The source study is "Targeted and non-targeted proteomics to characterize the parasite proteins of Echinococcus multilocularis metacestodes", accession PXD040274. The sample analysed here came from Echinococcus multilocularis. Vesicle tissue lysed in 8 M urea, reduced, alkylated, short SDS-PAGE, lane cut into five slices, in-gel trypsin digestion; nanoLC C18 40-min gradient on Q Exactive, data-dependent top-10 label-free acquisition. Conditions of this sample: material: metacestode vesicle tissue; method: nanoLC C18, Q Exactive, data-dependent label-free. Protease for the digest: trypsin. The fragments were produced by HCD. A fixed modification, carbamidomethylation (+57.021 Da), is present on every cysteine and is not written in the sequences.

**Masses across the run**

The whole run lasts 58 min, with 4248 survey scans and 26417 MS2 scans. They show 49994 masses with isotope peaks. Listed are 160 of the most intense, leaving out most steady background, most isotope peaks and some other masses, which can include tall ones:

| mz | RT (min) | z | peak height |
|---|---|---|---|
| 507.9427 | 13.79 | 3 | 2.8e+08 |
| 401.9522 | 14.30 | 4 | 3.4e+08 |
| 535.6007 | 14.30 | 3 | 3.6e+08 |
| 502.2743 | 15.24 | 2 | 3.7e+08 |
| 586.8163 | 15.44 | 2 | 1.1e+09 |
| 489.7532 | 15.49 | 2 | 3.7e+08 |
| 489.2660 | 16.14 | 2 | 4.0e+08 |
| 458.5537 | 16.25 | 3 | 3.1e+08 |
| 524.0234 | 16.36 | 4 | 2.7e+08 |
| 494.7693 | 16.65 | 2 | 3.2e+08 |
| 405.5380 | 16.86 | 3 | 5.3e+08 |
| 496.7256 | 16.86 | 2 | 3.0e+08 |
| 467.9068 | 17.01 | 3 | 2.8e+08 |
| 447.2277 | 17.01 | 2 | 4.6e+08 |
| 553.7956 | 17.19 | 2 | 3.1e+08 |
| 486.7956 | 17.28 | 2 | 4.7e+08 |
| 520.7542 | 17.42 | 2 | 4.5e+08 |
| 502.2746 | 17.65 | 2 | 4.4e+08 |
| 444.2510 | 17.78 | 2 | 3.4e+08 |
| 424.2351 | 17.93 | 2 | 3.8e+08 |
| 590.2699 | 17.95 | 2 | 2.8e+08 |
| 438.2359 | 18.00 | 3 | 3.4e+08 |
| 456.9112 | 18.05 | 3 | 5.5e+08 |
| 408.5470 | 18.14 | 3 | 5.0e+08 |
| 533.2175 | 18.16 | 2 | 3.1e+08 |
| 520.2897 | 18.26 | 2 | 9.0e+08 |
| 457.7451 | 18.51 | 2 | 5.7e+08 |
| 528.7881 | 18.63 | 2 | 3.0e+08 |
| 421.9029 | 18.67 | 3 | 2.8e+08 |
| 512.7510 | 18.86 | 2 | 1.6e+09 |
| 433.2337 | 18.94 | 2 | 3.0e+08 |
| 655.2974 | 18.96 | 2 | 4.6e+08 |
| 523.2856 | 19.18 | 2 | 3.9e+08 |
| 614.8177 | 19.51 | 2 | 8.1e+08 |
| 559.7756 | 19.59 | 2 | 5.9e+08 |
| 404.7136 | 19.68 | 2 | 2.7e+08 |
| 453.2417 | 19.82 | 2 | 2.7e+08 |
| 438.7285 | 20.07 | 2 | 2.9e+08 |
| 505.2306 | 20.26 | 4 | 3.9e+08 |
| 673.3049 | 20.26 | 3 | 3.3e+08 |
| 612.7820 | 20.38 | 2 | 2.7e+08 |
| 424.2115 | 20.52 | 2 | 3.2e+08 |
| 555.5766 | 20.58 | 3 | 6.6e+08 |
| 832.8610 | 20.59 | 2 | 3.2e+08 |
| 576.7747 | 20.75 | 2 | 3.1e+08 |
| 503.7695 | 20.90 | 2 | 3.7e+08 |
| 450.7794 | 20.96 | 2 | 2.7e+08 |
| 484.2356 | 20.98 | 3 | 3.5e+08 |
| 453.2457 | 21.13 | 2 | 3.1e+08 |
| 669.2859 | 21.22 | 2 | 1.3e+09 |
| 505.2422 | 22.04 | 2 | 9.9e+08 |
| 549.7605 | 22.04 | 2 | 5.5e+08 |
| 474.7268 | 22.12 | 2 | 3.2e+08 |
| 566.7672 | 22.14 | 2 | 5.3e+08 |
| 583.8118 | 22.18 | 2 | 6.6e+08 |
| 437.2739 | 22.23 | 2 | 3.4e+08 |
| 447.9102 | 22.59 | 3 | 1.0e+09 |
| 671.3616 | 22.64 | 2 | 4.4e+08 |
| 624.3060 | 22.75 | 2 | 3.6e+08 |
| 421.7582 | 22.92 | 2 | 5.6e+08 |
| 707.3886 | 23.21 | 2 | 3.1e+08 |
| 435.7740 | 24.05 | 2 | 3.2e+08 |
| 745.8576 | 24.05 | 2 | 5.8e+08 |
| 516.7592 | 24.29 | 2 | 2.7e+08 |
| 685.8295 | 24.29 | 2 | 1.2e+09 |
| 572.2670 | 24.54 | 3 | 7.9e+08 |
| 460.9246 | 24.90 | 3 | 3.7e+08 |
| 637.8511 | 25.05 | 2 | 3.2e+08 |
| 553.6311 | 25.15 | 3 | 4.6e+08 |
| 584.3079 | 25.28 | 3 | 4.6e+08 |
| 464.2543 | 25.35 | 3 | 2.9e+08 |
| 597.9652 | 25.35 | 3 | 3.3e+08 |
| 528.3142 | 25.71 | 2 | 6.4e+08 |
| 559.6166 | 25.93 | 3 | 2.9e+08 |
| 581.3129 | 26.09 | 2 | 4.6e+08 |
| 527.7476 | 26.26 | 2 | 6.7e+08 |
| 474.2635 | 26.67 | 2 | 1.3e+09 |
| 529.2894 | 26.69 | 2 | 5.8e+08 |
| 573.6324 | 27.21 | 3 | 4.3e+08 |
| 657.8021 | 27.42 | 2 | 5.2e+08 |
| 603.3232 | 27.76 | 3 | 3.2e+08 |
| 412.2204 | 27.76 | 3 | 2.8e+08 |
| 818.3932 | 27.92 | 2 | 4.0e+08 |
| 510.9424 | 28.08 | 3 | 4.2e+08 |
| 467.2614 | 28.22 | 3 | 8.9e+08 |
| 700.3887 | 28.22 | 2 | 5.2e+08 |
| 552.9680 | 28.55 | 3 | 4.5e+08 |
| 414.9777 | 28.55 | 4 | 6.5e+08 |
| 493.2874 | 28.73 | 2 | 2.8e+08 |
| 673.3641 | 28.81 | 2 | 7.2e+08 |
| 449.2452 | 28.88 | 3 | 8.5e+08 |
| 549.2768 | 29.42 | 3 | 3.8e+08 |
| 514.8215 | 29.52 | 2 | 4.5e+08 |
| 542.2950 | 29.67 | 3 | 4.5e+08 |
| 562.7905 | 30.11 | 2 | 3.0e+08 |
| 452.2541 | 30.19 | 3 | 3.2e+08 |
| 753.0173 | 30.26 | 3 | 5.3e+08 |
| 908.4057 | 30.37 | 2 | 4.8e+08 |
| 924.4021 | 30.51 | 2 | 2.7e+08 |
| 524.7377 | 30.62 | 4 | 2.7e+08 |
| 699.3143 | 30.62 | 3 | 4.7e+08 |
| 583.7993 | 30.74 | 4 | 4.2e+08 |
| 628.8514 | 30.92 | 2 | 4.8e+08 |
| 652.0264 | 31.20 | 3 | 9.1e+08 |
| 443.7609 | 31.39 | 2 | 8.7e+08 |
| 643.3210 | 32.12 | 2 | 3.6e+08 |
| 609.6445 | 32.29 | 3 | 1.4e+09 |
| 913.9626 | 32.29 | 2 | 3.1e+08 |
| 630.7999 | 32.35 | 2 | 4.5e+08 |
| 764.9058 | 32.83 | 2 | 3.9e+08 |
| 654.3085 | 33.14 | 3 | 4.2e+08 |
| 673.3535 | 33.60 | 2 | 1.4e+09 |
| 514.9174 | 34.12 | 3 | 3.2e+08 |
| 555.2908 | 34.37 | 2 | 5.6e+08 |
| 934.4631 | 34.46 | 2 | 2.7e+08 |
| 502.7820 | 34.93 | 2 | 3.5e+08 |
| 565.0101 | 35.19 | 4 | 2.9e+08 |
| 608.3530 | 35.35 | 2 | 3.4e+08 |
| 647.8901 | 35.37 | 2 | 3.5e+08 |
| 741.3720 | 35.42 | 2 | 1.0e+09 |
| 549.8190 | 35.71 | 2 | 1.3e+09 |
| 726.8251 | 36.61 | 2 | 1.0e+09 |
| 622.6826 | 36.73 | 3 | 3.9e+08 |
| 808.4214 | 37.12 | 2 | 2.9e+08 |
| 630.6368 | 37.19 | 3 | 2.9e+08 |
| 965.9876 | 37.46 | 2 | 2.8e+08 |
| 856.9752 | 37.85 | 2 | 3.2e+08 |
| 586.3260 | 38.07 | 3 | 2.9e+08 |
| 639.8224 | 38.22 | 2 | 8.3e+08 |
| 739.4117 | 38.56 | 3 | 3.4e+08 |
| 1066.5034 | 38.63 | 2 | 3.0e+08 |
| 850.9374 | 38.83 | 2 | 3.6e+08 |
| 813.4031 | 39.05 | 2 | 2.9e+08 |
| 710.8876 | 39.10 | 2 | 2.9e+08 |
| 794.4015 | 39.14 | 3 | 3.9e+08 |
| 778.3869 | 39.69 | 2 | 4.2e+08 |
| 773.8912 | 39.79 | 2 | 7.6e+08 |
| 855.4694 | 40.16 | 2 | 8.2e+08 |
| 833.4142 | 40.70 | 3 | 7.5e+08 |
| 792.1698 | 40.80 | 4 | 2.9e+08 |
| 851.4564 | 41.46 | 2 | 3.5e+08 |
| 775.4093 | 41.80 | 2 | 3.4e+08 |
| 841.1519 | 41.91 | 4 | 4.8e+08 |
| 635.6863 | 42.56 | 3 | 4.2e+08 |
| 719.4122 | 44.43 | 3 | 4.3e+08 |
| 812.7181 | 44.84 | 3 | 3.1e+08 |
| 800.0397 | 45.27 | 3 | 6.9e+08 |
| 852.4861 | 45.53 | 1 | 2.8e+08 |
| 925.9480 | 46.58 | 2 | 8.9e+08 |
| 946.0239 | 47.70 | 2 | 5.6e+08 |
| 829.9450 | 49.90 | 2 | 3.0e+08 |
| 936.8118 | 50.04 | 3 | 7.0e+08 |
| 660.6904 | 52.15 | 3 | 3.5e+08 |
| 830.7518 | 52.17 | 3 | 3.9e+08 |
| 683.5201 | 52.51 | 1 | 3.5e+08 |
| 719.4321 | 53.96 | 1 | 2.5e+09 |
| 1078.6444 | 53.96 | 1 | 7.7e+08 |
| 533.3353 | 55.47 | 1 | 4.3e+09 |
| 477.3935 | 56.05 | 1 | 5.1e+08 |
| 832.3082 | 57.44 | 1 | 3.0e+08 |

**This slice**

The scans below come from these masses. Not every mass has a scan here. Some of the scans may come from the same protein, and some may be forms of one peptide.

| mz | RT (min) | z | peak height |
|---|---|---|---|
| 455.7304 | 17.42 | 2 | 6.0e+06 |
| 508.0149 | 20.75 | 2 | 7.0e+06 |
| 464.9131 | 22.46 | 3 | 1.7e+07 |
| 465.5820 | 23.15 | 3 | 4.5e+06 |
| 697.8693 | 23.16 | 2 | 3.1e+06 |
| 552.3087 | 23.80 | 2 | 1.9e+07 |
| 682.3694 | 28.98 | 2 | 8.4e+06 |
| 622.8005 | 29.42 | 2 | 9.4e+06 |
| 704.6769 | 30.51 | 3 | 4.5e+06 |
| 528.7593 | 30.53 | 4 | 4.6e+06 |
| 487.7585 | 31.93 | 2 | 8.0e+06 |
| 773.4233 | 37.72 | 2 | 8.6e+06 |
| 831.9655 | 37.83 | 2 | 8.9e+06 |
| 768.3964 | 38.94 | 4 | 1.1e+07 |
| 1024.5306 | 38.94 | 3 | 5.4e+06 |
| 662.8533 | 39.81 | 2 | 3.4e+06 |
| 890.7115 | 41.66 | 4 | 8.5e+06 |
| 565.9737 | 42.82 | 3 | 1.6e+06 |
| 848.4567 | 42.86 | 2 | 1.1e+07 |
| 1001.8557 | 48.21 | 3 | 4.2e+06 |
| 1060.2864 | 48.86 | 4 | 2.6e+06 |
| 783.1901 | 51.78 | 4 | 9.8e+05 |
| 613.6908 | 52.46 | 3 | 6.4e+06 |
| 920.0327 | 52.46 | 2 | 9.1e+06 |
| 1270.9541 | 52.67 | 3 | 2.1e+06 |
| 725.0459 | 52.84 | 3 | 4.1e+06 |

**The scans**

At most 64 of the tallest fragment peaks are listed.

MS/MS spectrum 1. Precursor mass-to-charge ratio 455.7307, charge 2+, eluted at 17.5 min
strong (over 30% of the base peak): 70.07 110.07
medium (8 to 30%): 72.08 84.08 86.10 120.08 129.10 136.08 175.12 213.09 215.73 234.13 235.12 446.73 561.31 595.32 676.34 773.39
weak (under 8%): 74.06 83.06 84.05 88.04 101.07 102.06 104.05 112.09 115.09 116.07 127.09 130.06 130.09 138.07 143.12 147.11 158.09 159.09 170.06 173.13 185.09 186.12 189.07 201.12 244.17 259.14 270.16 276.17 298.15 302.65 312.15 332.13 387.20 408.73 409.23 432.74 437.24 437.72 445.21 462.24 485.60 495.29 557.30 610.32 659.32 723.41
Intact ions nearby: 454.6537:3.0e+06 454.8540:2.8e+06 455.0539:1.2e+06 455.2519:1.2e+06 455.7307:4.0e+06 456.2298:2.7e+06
Explained peaks:
175.12  y1
276.17  y2
462.24  y3
561.31  y4
676.34  y5
773.39  y6
387.20  y6++
235.12  b2
158.09  y1-NH3
259.14  y2-NH3
445.21  y3-NH3
659.32  y5-NH3
332.13  b3-H2O
446.73  prec-H2O++
185.09  int. PD-CO
213.09  int. PD
312.15  int. PDV
70.07  Imm-P
72.08  Imm-V
74.06  Imm-T
88.04  Imm-D
110.07  Imm-H
112.09  Imm-R-NH3
159.09  Imm-W
Assignment: HPDVWTR
ID confidence: 99%

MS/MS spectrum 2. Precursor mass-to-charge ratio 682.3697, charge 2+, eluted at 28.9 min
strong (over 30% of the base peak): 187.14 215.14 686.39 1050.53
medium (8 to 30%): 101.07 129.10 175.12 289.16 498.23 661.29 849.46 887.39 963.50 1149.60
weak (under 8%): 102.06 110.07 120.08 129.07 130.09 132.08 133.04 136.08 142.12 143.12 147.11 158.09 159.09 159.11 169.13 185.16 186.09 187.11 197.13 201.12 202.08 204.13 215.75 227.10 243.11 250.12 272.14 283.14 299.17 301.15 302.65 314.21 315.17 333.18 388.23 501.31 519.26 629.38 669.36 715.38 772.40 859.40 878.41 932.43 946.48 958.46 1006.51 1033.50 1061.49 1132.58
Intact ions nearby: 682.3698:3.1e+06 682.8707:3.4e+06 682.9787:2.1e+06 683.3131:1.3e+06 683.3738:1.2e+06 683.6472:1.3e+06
Explained peaks:
175.12  y1
289.16  y2
388.23  y3
501.31  y4
629.38  y5
686.39  y6
849.46  y7
963.50  y8
1050.53  y9
1149.60  y10
215.14  b2
314.21  b3
158.09  y1-NH3
272.14  y2-NH3
669.36  y6-NH3
946.48  y8-NH3
1033.50  y9-NH3
1132.58  y10-NH3
197.13  b2-H2O
187.14  a2
159.11  int. VS-CO
186.09  int. GQ
187.11  int. VS
202.08  int. SN
283.14  int. VSN-H2O
299.17  int. GQL
301.15  int. VSN
101.07  Imm-Q
136.08  Imm-Y
Assignment: TIVSNYGQLVNR
ID confidence: 99%

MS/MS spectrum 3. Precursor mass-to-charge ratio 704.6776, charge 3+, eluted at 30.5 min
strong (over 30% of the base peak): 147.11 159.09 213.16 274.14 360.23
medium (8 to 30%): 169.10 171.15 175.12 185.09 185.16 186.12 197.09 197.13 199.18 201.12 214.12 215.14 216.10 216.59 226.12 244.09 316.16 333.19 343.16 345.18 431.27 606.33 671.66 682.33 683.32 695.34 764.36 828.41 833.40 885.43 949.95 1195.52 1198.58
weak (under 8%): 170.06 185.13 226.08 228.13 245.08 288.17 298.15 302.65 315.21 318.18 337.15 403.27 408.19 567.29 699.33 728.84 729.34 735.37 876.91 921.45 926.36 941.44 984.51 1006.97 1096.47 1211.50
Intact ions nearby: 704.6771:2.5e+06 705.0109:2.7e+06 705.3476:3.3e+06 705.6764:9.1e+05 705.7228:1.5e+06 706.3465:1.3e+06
Explained peaks:
147.11  y1
333.19  y2
567.29  y4
828.41  y6
984.51  y7
1198.58  y9
728.84  y11++
764.36  y12++
885.43  y14++
949.95  y15++
1006.97  y16++
671.66  y16+++
214.12  b2
343.16  b3
316.16  y2-NH3
876.91  y14-NH3++
941.44  y15-NH3++
197.09  b2-NH3
186.12  a2
159.09  Imm-W
729.34  y11++ isotope
Assignment: VNENKAEEVDRFNSFWK
ID confidence: 99%

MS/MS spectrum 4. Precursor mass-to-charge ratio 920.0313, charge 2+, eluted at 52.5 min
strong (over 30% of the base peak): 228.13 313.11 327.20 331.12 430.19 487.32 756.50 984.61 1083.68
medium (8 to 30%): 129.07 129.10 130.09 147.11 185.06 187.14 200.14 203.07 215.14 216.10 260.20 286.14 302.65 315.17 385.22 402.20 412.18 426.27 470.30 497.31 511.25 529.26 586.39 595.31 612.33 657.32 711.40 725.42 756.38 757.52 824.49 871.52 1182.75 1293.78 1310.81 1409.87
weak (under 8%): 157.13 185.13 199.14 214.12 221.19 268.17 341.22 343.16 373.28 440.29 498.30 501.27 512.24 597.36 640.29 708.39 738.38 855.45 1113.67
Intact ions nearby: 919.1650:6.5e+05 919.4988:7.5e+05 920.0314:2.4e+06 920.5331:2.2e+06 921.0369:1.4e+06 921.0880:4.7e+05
Explained peaks:
147.11  y1
260.20  y2
373.28  y3
487.32  y4
586.39  y5
756.50  y7
871.52  y8
984.61  y9
1083.68  y10
1182.75  y11
1310.81  y12
1409.87  y13
203.07  b2
331.12  b3
430.19  b4
529.26  b5
657.32  b6
756.38  b7
855.45  b8
129.10  y1-H2O
130.09  y1-NH3
470.30  y4-NH3
1293.78  y12-NH3
185.06  b2-H2O
313.11  b3-H2O
412.18  b4-H2O
511.25  b5-H2O
512.24  b5-NH3
640.29  b6-NH3
738.38  b7-H2O
402.20  a4
501.27  a5
199.14  int. VV
200.14  int. QV-CO
214.12  int. VN
216.10  int. SQ
228.13  int. QV
286.14  int. LDG
315.17  int. SQV
327.20  int. QVV
341.22  int. NII
426.27  int. VVQV
440.29  int. QVVL
Assignment: DSQVVQVVLDGIVNIIK
ID confidence: 99%

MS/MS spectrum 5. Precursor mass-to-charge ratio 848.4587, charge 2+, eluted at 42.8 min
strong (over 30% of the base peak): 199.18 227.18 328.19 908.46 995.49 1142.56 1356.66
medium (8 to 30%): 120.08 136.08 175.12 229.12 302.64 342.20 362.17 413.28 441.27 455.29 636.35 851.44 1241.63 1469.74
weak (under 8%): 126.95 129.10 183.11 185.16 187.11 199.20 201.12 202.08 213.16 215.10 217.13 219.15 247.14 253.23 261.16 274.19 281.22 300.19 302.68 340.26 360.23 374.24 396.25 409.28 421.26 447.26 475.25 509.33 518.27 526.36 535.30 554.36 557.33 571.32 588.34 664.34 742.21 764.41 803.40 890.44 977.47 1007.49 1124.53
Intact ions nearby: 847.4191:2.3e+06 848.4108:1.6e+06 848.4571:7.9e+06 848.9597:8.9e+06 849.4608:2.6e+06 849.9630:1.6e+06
Explained peaks:
175.12  y1
274.19  y2
421.26  y3
535.30  y4
636.35  y5
764.41  y6
851.44  y7
908.46  y8
995.49  y9
1142.56  y10
1241.63  y11
1356.66  y12
1469.74  y13
227.18  b2
340.26  b3
455.29  b4
554.36  b5
518.27  y4-NH3
977.47  y9-H2O
199.18  a2
526.36  a5
187.11  int. DV-CO
201.12  int. LD-CO
215.10  int. DV
219.15  int. VF-CO
229.12  int. LD
247.14  int. VF
328.19  int. LDV
342.20  int. LLD
362.17  int. DVF
441.27  int. LLDV
475.25  int. LDVF
120.08  Imm-F
Assignment: LLLDVFSGSQTNFVR
ID confidence: 99%

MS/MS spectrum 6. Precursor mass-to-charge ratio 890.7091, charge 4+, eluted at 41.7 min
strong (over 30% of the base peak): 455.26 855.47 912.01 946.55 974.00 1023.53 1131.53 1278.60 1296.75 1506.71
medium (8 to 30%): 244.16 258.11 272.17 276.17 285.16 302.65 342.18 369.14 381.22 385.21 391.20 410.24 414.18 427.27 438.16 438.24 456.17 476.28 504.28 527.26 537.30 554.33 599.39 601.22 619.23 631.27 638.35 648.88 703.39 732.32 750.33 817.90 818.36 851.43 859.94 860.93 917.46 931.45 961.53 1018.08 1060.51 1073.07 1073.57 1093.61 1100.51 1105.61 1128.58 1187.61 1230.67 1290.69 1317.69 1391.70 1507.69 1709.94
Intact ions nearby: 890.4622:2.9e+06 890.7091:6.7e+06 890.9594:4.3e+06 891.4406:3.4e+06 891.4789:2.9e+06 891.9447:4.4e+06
Explained peaks:
244.16  y2
381.22  y3
946.55  y8
1093.61  y9
1230.67  y10
1317.69  y11
859.94  y15++
917.46  y16++
974.00  y17++
1023.53  y18++
1073.07  y19++
1187.61  y21++
342.18  b4
455.26  b5
554.33  b6
851.43  y15-NH3++
1128.58  y20-NH3++
438.24  b5-NH3
537.30  b6-NH3
638.35  b7-NH3
427.27  a5
703.39  int. PQLLNH
1073.57  y19++ isotope
Assignment: AVGNIVTGTDQQTQVVLDCGALSHFPQLLNHPK selected as M+2
ID confidence: 75%
Other candidates: AVGNIVTGTDQQ(+0.98)TQVVLDCGALSHFPQLLNHPK selected as M+1 (5%); AVGNIVTGTDQ(+0.98)QTQVVLDCGALSHFPQLLNHPK selected as M+1 (5%)

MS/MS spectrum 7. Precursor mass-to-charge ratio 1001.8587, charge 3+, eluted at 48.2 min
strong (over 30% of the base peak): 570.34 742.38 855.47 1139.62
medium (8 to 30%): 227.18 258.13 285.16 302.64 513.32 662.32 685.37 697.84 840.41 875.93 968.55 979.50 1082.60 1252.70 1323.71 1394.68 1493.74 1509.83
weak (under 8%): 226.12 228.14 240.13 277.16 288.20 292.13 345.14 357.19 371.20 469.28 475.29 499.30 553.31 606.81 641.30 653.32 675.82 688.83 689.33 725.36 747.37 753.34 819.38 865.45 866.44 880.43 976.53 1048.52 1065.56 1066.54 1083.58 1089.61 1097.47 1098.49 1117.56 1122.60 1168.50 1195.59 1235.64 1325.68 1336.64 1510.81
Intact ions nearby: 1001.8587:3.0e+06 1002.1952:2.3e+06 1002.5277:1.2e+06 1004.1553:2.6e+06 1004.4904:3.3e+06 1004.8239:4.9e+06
Explained peaks:
288.20  y2
513.32  y4
570.34  y5
685.37  y6
742.38  y7
855.47  y8
968.55  y9
1082.60  y10
1139.62  y11
1252.70  y12
1509.83  y14
227.18  b2
880.43  b8
979.50  b9
1066.54  b10
1195.59  b11
662.32  b12++
1394.68  b13
697.84  b13++
1493.74  b14
747.37  b14++
840.41  b15++
875.93  b16++
553.31  y5-NH3
277.16  y5-NH3++
725.36  y7-NH3
1048.52  b10-H2O
653.32  b12-H2O++
688.83  b13-H2O++
689.33  b13-NH3++
226.12  int. PQ
228.14  int. NI
258.13  int. WA
285.16  int. LGN
345.14  int. SEQ
357.19  int. AVW
Assignment: LLSSPHMNVSEQAVWALGNIIGDGPQLR selected as M+1
ID confidence: 99%

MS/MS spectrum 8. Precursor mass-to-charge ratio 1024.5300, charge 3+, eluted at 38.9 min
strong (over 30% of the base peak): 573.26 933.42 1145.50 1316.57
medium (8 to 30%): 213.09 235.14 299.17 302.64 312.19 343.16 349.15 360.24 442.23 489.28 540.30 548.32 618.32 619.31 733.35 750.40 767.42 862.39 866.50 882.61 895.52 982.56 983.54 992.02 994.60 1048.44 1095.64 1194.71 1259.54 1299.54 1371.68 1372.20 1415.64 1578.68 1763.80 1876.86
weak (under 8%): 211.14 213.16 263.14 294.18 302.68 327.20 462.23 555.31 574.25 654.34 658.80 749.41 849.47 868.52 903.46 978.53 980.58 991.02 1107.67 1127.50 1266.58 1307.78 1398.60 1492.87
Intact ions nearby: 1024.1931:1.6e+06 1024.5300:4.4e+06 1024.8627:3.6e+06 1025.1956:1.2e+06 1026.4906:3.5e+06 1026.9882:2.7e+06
Explained peaks:
360.24  y3
489.28  y4
618.32  y5
733.35  y6
862.39  y7
933.42  y8
1048.44  y9
1145.50  y10
573.26  y10++
1259.54  y11
1316.57  y12
658.80  y12++
1415.64  y13
1578.68  y14
1763.80  y16
1876.86  y17
1371.68  y25++
868.52  b8
982.56  b9
1095.64  b10
548.32  b10++
1194.71  b11
1307.78  b12
1492.87  b14
1127.50  y10-H2O
1299.54  y12-NH3
1398.60  y13-NH3
312.19  b3-NH3
211.14  int. PL
213.09  int. PD
213.16  int. LV
235.14  int. YV-CO
263.14  int. YV
299.17  int. IGQ
327.20  int. NLV
343.16  int. LDN
349.15  int. GQY
442.23  int. DNLV
462.23  int. IGQY
540.30  int. PLTLD
654.34  int. PLTLDN
Assignment: SIKPLTLDNLVIGQYVGNPDAEDEEGKR selected as M+1
ID confidence: 99%

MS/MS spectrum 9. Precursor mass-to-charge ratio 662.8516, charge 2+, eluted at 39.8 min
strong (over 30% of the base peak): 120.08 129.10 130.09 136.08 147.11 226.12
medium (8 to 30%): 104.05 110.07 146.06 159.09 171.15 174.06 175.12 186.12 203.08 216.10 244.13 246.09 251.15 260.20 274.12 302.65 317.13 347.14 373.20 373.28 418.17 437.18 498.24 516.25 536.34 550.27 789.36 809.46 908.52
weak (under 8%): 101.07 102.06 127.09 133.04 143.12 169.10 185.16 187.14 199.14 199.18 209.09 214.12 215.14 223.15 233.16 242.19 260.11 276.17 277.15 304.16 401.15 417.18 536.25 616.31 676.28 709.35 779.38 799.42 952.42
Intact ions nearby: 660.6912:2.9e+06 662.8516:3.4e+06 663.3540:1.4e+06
Explained peaks:
147.11  y1
260.20  y2
373.28  y3
536.34  y4
809.46  y6
908.52  y7
174.06  b1
417.18  b3
516.25  b4
676.28  b5
789.36  b6
952.42  b7
129.10  y1-H2O
130.09  y1-NH3
242.19  y2-H2O
498.24  b4-H2O
146.06  a1
437.18  int. CLY
536.25  int. VCLY
550.27  int. CLYL
104.05  Imm-M
133.04  Imm-C(cam)
136.08  Imm-Y
Assignment: (+42.01)-MDKVCLYLIK
ID confidence: 99%

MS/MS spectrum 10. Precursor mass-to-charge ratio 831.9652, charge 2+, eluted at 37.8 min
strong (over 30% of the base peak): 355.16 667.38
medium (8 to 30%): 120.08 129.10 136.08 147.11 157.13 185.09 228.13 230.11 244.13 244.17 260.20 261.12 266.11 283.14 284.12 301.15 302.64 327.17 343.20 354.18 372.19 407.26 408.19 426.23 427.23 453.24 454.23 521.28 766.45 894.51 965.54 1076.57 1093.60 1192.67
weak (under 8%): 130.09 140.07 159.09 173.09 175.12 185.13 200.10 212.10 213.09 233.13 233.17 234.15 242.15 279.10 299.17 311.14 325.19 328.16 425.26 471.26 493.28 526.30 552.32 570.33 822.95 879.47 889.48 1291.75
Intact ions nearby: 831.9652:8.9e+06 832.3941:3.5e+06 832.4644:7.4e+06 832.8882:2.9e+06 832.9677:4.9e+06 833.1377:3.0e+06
Explained peaks:
147.11  y1
260.20  y2
407.26  y3
667.38  y5
766.45  y6
894.51  y8
965.54  y9
1192.67  y11
1291.75  y12
230.11  b2
301.15  b3
372.19  b4
471.26  b5
570.33  b6
1093.60  b12
129.10  y1-H2O
130.09  y1-NH3
212.10  b2-H2O
213.09  b2-NH3
283.14  b3-H2O
284.12  b3-NH3
354.18  b4-H2O
355.16  b4-NH3
453.24  b5-H2O
454.23  b5-NH3
552.32  b6-H2O
879.47  b10-H2O
1076.57  b12-NH3
822.95  prec-H2O++
173.09  int. TA
200.10  int. QA
228.13  int. VQ
233.13  int. PY-CO
242.15  int. AAV
244.13  int. TAA
261.12  int. PY
299.17  int. VQA
325.19  int. GAVP
328.16  int. QAGA
343.20  int. TAAV
408.19  int. PYF
521.28  int. PYFL
120.08  Imm-F
136.08  Imm-Y
Assignment: QTAAVVQAGAVPYFLK
ID confidence: 99%

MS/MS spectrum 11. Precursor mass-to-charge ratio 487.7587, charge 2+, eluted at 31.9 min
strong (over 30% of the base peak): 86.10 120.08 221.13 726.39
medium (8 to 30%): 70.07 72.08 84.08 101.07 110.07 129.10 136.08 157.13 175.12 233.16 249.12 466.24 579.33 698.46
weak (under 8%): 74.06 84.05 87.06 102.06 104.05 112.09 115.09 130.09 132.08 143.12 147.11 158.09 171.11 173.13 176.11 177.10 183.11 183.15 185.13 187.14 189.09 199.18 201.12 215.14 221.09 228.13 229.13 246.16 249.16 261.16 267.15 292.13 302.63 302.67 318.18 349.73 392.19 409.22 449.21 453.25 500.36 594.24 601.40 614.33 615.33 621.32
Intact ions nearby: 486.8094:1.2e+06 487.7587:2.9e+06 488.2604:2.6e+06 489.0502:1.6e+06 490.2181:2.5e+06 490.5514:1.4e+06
Explained peaks:
175.12  y1
246.16  y2
409.22  y3
466.24  y4
579.33  y5
726.39  y6
249.12  b2
158.09  y1-NH3
229.13  y2-NH3
392.19  y3-NH3
449.21  y4-NH3
74.06  a1
221.13  a2
143.12  int. IG-CO
171.11  int. IG
221.09  int. GY
233.16  int. FI-CO
261.16  int. FI
292.13  int. GYA
318.18  int. FIG
86.10  Imm-L/I
112.09  Imm-R-NH3
120.08  Imm-F
136.08  Imm-Y
Assignment: TFFIGYAR
ID confidence: 99%

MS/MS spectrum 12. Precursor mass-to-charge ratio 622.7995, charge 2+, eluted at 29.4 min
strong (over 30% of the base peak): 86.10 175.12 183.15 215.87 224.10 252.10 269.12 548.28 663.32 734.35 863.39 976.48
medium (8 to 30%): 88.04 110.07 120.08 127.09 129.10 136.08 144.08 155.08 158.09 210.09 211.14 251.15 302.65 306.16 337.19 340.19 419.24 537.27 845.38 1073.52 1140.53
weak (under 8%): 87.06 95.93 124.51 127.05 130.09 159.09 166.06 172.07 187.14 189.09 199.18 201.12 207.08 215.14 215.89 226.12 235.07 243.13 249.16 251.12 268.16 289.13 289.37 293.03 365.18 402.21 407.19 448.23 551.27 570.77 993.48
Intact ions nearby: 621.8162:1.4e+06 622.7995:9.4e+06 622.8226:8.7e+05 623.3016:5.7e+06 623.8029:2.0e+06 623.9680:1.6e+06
Explained peaks:
175.12  y1
306.16  y2
419.24  y3
548.28  y4
663.32  y5
734.35  y6
863.39  y7
976.48  y8
1073.52  y9
537.27  y9++
172.07  b2
269.12  b3
158.09  y1-NH3
289.13  y2-NH3
402.21  y3-NH3
845.38  y7-H2O
251.12  b3-H2O
252.10  b3-NH3
365.18  b4-NH3
87.06  a1
144.08  a2
127.09  int. GP-CO
155.08  int. GP
183.15  int. PL-CO
211.14  int. PL
215.14  int. LE-CO
243.13  int. LE
268.16  int. GPL
340.19  int. PLE
86.10  Imm-L/I
88.04  Imm-D
Assignment: NGPLEADELMR
ID confidence: 99%

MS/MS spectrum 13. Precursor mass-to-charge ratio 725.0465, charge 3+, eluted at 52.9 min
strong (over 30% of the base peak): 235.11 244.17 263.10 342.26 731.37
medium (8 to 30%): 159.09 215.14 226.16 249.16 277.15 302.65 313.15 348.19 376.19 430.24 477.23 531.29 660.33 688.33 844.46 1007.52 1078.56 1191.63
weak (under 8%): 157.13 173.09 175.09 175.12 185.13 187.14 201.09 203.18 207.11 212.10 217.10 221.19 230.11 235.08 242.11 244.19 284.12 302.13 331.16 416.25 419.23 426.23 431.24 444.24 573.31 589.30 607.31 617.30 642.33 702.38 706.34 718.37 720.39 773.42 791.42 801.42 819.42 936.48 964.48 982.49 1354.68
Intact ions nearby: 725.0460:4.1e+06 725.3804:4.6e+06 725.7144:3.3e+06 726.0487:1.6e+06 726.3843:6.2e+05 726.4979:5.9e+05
Explained peaks:
244.17  y2
430.24  y3
531.29  y4
660.33  y5
731.37  y6
844.46  y7
1007.52  y8
1078.56  y9
263.10  b2
376.19  b3
477.23  b4
706.34  b7
819.42  b8
982.49  b9
226.16  y2-H2O
207.11  y3-NH3++
642.33  y5-H2O
617.30  b6-H2O
688.33  b7-H2O
801.42  b8-H2O
964.48  b9-H2O
235.11  a2
348.19  a3
157.13  int. AL-CO
173.09  int. TA
185.13  int. AL
187.14  int. IT-CO
201.09  int. AE
212.10  int. GTA-H2O
215.14  int. IT
230.11  int. GTA
249.16  int. LY-CO
277.15  int. LY
284.12  int. AET-H2O
302.13  int. AET
331.16  int. TGTA
419.23  int. FITG
159.09  Imm-W
Assignment: DFITGTALYLAYLAETWPK
ID confidence: 99%

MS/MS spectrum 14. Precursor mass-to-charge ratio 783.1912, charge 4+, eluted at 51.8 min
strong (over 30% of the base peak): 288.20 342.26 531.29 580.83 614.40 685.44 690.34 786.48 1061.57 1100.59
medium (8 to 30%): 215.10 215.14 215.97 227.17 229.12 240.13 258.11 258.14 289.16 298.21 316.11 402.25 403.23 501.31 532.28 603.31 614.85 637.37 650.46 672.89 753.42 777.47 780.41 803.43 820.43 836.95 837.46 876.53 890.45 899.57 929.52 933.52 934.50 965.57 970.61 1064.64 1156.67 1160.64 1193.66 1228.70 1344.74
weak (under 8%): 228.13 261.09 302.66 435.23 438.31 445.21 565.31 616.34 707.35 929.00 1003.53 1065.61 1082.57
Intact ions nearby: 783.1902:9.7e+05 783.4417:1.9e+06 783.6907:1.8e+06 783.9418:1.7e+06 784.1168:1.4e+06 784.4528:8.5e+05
Explained peaks:
288.20  y2
403.23  y3
532.28  y4
603.31  y5
690.34  y6
803.43  y7
890.45  y8
1003.53  y9
1100.59  y10
1228.70  y11
614.85  y11++
780.41  y14++
836.95  y15++
929.00  y17++
215.10  b2
707.35  b6
820.43  b7
933.52  b8
1061.57  b9
531.29  b9++
1160.64  b10
580.83  b10++
637.37  b11++
672.89  b12++
1082.57  y10-H2O
777.47  b14-NH3++
227.17  int. LI
228.13  int. QV
229.12  int. DI
240.13  int. EK-H2O
258.14  int. EK
261.09  int. ME
298.21  int. LAL
316.11  int. AED
445.21  int. LAME
Assignment: DVLQNHLIQVLALLAMEKPISLSAEDIR
ID confidence: 99%

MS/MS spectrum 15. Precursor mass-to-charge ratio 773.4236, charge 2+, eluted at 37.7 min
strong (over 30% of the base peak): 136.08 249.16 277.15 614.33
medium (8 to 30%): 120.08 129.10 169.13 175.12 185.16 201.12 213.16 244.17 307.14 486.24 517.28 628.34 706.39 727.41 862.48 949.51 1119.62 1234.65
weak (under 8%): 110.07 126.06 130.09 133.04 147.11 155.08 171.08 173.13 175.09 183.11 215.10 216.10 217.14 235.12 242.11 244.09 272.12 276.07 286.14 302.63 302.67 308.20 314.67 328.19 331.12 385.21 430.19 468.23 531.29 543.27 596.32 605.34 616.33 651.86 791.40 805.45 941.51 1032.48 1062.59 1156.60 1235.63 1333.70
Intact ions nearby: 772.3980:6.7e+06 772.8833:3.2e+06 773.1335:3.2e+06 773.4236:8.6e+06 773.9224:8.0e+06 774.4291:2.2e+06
Explained peaks:
147.11  y1
307.14  y2
517.28  y4
614.33  y5
727.41  y6
941.51  y8
1156.60  y10
277.15  b2
129.10  y1-H2O
130.09  y1-NH3
249.16  a2
308.20  int. IPP
328.19  int. DVI
331.12  int. SQD
430.19  int. SQDV
468.23  int. PPLC
133.04  Imm-C(cam)
136.08  Imm-Y
Assignment: YLISQDVIPPLCK
ID confidence: 99%
Probably mixed in: VLVDGLSGVTGPYIR [z=2] - y1 175.12, b2 213.16, y5 605.34, y6 706.39, y7 805.45, y8 862.48, y9 949.51, y10 1062.59, y11 1119.62, y12 1234.65

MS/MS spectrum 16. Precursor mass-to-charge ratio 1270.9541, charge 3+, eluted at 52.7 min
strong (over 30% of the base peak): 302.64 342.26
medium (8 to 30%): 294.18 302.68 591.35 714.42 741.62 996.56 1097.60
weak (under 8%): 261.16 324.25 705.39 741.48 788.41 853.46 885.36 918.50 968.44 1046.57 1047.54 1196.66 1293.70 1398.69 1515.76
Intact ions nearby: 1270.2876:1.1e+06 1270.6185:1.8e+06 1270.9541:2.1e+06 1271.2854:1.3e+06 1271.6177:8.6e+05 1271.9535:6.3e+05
Explained peaks:
294.18  y2
591.35  y5
705.39  y6
918.50  y8
1046.57  y9
Assignment: MAGSMLEDVISSIESCGGLNLIEDLQQNVNPSIFK selected as M+2
ID confidence: 55%
Other candidates: none of these (45%)

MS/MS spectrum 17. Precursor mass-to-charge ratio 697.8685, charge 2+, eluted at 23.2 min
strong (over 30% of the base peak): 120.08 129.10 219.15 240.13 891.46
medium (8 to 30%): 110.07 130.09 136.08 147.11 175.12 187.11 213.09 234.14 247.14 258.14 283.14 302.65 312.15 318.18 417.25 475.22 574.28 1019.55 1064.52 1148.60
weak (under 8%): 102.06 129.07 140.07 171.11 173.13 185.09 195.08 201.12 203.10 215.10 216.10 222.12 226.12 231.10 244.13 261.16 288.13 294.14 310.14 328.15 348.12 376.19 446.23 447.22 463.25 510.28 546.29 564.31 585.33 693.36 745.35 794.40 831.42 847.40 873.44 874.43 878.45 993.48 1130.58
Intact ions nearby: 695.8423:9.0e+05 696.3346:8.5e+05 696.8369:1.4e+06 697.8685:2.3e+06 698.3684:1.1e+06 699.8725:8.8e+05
Explained peaks:
147.11  y1
261.16  y2
318.18  y3
417.25  y4
564.31  y5
693.36  y6
794.40  y7
891.46  y8
446.23  y8++
1019.55  y9
510.28  y9++
1148.60  y10
247.14  b2
376.19  b3
831.42  b7
129.10  y1-H2O
130.09  y1-NH3
244.13  y2-NH3
873.44  y8-H2O
874.43  y8-NH3
1130.58  y10-H2O
219.15  a2
203.10  int. TE-CO
213.09  int. TE-H2O
231.10  int. TE
240.13  int. EK-H2O
258.14  int. EK
310.14  int. PTE-H2O
328.15  int. PTE
475.22  int. PTEF
574.28  int. PTEFV
102.06  Imm-E
120.08  Imm-F
Assignment: FVEKPTEFVGNK
ID confidence: 99%

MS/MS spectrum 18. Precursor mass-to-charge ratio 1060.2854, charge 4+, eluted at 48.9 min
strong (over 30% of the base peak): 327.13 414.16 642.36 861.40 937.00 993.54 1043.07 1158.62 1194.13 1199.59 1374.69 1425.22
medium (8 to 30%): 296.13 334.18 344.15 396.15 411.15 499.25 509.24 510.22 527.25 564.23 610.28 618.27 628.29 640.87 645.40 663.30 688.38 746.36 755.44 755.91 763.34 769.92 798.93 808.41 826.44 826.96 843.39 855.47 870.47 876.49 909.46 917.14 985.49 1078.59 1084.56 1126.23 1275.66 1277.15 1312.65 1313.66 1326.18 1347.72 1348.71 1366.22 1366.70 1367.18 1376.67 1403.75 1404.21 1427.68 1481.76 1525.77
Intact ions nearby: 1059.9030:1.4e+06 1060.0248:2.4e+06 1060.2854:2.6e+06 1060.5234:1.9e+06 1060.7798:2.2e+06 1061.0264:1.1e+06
Explained peaks:
645.40  y5
640.87  y10++
798.93  y13++
855.47  y14++
937.00  y15++
993.54  y16++
1043.07  y17++
1078.59  y18++
1158.62  y19++
1194.13  y20++
1275.66  y21++
1326.18  y22++
1374.69  y23++
1425.22  y24++
1481.76  y25++
334.18  b3
564.23  b5
861.40  b8
1366.22  y23-NH3++
843.39  b8-H2O
327.13  int. PND
344.15  int. LDD
414.16  int. PNDS
527.25  int. PNDSI
628.29  int. PNDSIT
Assignment: GYLDDPTVPNDSITPTYACAVLYISNDRWHGVPFILR selected as M+2
ID confidence: 85%
Other candidates: none of these (15%)

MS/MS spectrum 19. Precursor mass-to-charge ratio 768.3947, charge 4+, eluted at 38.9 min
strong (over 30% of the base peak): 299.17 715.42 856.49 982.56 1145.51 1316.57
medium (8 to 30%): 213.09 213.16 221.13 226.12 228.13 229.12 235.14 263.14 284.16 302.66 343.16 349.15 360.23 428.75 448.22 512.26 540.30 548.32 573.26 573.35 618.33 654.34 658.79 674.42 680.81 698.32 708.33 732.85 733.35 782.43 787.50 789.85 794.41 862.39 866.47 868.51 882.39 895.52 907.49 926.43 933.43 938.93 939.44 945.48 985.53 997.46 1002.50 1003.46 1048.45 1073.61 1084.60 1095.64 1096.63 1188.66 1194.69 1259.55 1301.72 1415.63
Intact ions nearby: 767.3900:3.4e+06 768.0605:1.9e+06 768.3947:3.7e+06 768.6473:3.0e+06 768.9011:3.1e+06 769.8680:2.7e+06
Explained peaks:
360.23  y3
618.33  y5
733.35  y6
862.39  y7
933.43  y8
1048.45  y9
1145.51  y10
573.26  y10++
1259.55  y11
1316.57  y12
658.79  y12++
1415.63  y13
708.33  y13++
789.85  y14++
882.39  y16++
938.93  y17++
868.51  b8
982.56  b9
1095.64  b10
548.32  b10++
1194.69  b11
213.09  int. PD
213.16  int. LV
228.13  int. NL
229.12  int. LD
235.14  int. YV-CO
263.14  int. YV
299.17  int. IGQ
343.16  int. LDN
349.15  int. GQY
448.22  int. GQYV
540.30  int. PLTLD
654.34  int. PLTLDN
Assignment: SIKPLTLDNLVIGQYVGNPDAEDEEGKR
ID confidence: 99%

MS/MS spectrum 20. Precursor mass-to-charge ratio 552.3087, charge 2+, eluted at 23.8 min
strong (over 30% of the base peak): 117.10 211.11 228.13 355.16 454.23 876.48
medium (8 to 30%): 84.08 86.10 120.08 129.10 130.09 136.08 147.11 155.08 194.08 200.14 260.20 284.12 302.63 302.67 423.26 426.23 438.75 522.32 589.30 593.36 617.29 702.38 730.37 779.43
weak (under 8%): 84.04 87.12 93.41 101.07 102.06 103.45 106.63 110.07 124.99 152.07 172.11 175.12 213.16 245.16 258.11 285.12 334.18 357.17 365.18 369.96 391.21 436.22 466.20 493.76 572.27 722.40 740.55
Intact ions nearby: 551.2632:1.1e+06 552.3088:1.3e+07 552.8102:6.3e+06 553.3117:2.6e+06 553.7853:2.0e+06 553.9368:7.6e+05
Explained peaks:
147.11  y1
260.20  y2
423.26  y3
522.32  y4
593.36  y5
722.40  y6
779.43  y7
876.48  y8
438.75  y8++
228.13  b2
129.10  y1-H2O
130.09  y1-NH3
493.76  y9-H2O++
211.11  b2-NH3
365.18  b4-NH3
200.14  a2
155.08  int. PG
258.11  int. GEA
284.12  int. PGE
334.18  int. AVY
355.16  int. PGEA
454.23  int. PGEAV
617.29  int. PGEAVY
84.04  Imm-E-H2O
84.08  Imm-K-NH3
86.10  Imm-L/I
101.07  Imm-Q
102.06  Imm-E
136.08  Imm-Y
Assignment: VQPGEAVYLK
ID confidence: 99%

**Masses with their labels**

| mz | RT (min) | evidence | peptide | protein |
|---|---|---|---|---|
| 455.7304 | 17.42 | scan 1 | HPDVWTR | Glucose-6-phosphate 1-dehydrogenase (A0A087VYS9) |
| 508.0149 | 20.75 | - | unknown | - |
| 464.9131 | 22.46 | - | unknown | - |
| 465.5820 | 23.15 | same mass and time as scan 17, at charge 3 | FVEKPTEFVGNK | mannose-1-phosphate guanylyltransferase (A0A068XTX0) |
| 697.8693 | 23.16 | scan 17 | FVEKPTEFVGNK | mannose-1-phosphate guanylyltransferase (A0A068XTX0) |
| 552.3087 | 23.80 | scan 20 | VQPGEAVYLK | Glucose-6-phosphate 1-dehydrogenase (A0A087VYS9) |
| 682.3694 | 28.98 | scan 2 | TIVSNYGQLVNR | Glucose-6-phosphate 1-dehydrogenase (A0A087VYS9) |
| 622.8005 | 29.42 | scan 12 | NGPLEADELMR | Glucose-6-phosphate 1-dehydrogenase (A0A087VYS9) |
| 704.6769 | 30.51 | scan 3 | VNENKAEEVDRFNSFWK | Glucose-6-phosphate 1-dehydrogenase (A0A087VYS9) |
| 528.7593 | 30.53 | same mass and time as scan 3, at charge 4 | VNENKAEEVDRFNSFWK | Glucose-6-phosphate 1-dehydrogenase (A0A087VYS9) |
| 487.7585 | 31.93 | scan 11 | TFFIGYAR | Glucose-6-phosphate 1-dehydrogenase (A0A087VYS9) |
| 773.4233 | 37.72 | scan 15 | YLISQDVIPPLCK | Importin subunit alpha (A0A068Y360) |
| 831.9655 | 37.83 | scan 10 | QTAAVVQAGAVPYFLK | Importin subunit alpha (A0A068Y360) |
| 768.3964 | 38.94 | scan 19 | SIKPLTLDNLVIGQYVGNPDAEDEEGKR | Glucose-6-phosphate 1-dehydrogenase (A0A087VYS9) |
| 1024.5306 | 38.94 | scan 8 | SIKPLTLDNLVIGQYVGNPDAEDEEGKR selected as M+1 | Glucose-6-phosphate 1-dehydrogenase (A0A087VYS9) |
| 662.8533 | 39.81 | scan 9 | (+42.01)-MDKVCLYLIK | Glucose-6-phosphate 1-dehydrogenase (A0A087VYS9) |
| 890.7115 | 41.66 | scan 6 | AVGNIVTGTDQQTQVVLDCGALSHFPQLLNHPK selected as M+2 (uncertain) | Importin subunit alpha (A0A068Y360) |
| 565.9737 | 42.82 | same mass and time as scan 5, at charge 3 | LLLDVFSGSQTNFVR | Glucose-6-phosphate 1-dehydrogenase (A0A087VYS9) |
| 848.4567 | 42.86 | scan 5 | LLLDVFSGSQTNFVR | Glucose-6-phosphate 1-dehydrogenase (A0A087VYS9) |
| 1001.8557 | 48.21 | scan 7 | LLSSPHMNVSEQAVWALGNIIGDGPQLR selected as M+1 | Importin subunit alpha (A0A068Y360) |
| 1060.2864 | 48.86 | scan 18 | GYLDDPTVPNDSITPTYACAVLYISNDRWHGVPFILR selected as M+2 | Glucose-6-phosphate 1-dehydrogenase (A0A087VYS9) |
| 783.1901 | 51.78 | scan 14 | DVLQNHLIQVLALLAMEKPISLSAEDIR | Glucose-6-phosphate 1-dehydrogenase (A0A087VYS9) |
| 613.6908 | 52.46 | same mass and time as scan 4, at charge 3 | DSQVVQVVLDGIVNIIK | Importin subunit alpha (A0A068Y360) |
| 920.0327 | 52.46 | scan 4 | DSQVVQVVLDGIVNIIK | Importin subunit alpha (A0A068Y360) |
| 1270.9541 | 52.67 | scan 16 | MAGSMLEDVISSIESCGGLNLIEDLQQNVNPSIFK selected as M+2 (uncertain) | Importin subunit alpha (A0A068Y360), if the peptide is right |
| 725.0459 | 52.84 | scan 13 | DFITGTALYLAYLAETWPK | mannose-1-phosphate guanylyltransferase (A0A068XTX0) |

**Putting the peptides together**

- Scans 1, 2, 3, 5, 8, 9, 11, 12, 14, 18, 19 and 20: 11 peptides of Glucose-6-phosphate 1-dehydrogenase (EmuJ_000126400, A0A087VYS9). These scans cover residues 1-10, 54-61, 79-95, 116-127, 153-159, 251-278, 287-351, 394-403, 440-454 and 488-498 of its 517 residues.
- Scans 4, 6, 7, 10 and 15: 5 peptides of Importin subunit alpha (EmuJ_000479600, A0A068Y360). These scans cover residues 145-188, 304-336, 403-415 and 421-437 of its 530 residues. Scan 16 may belong here too.
- Scans 13 and 17: 2 peptides of mannose-1-phosphate guanylyltransferase (EmuJ_001172900, A0A068XTX0). These scans cover residues 162-173 and 227-245 of its 363 residues.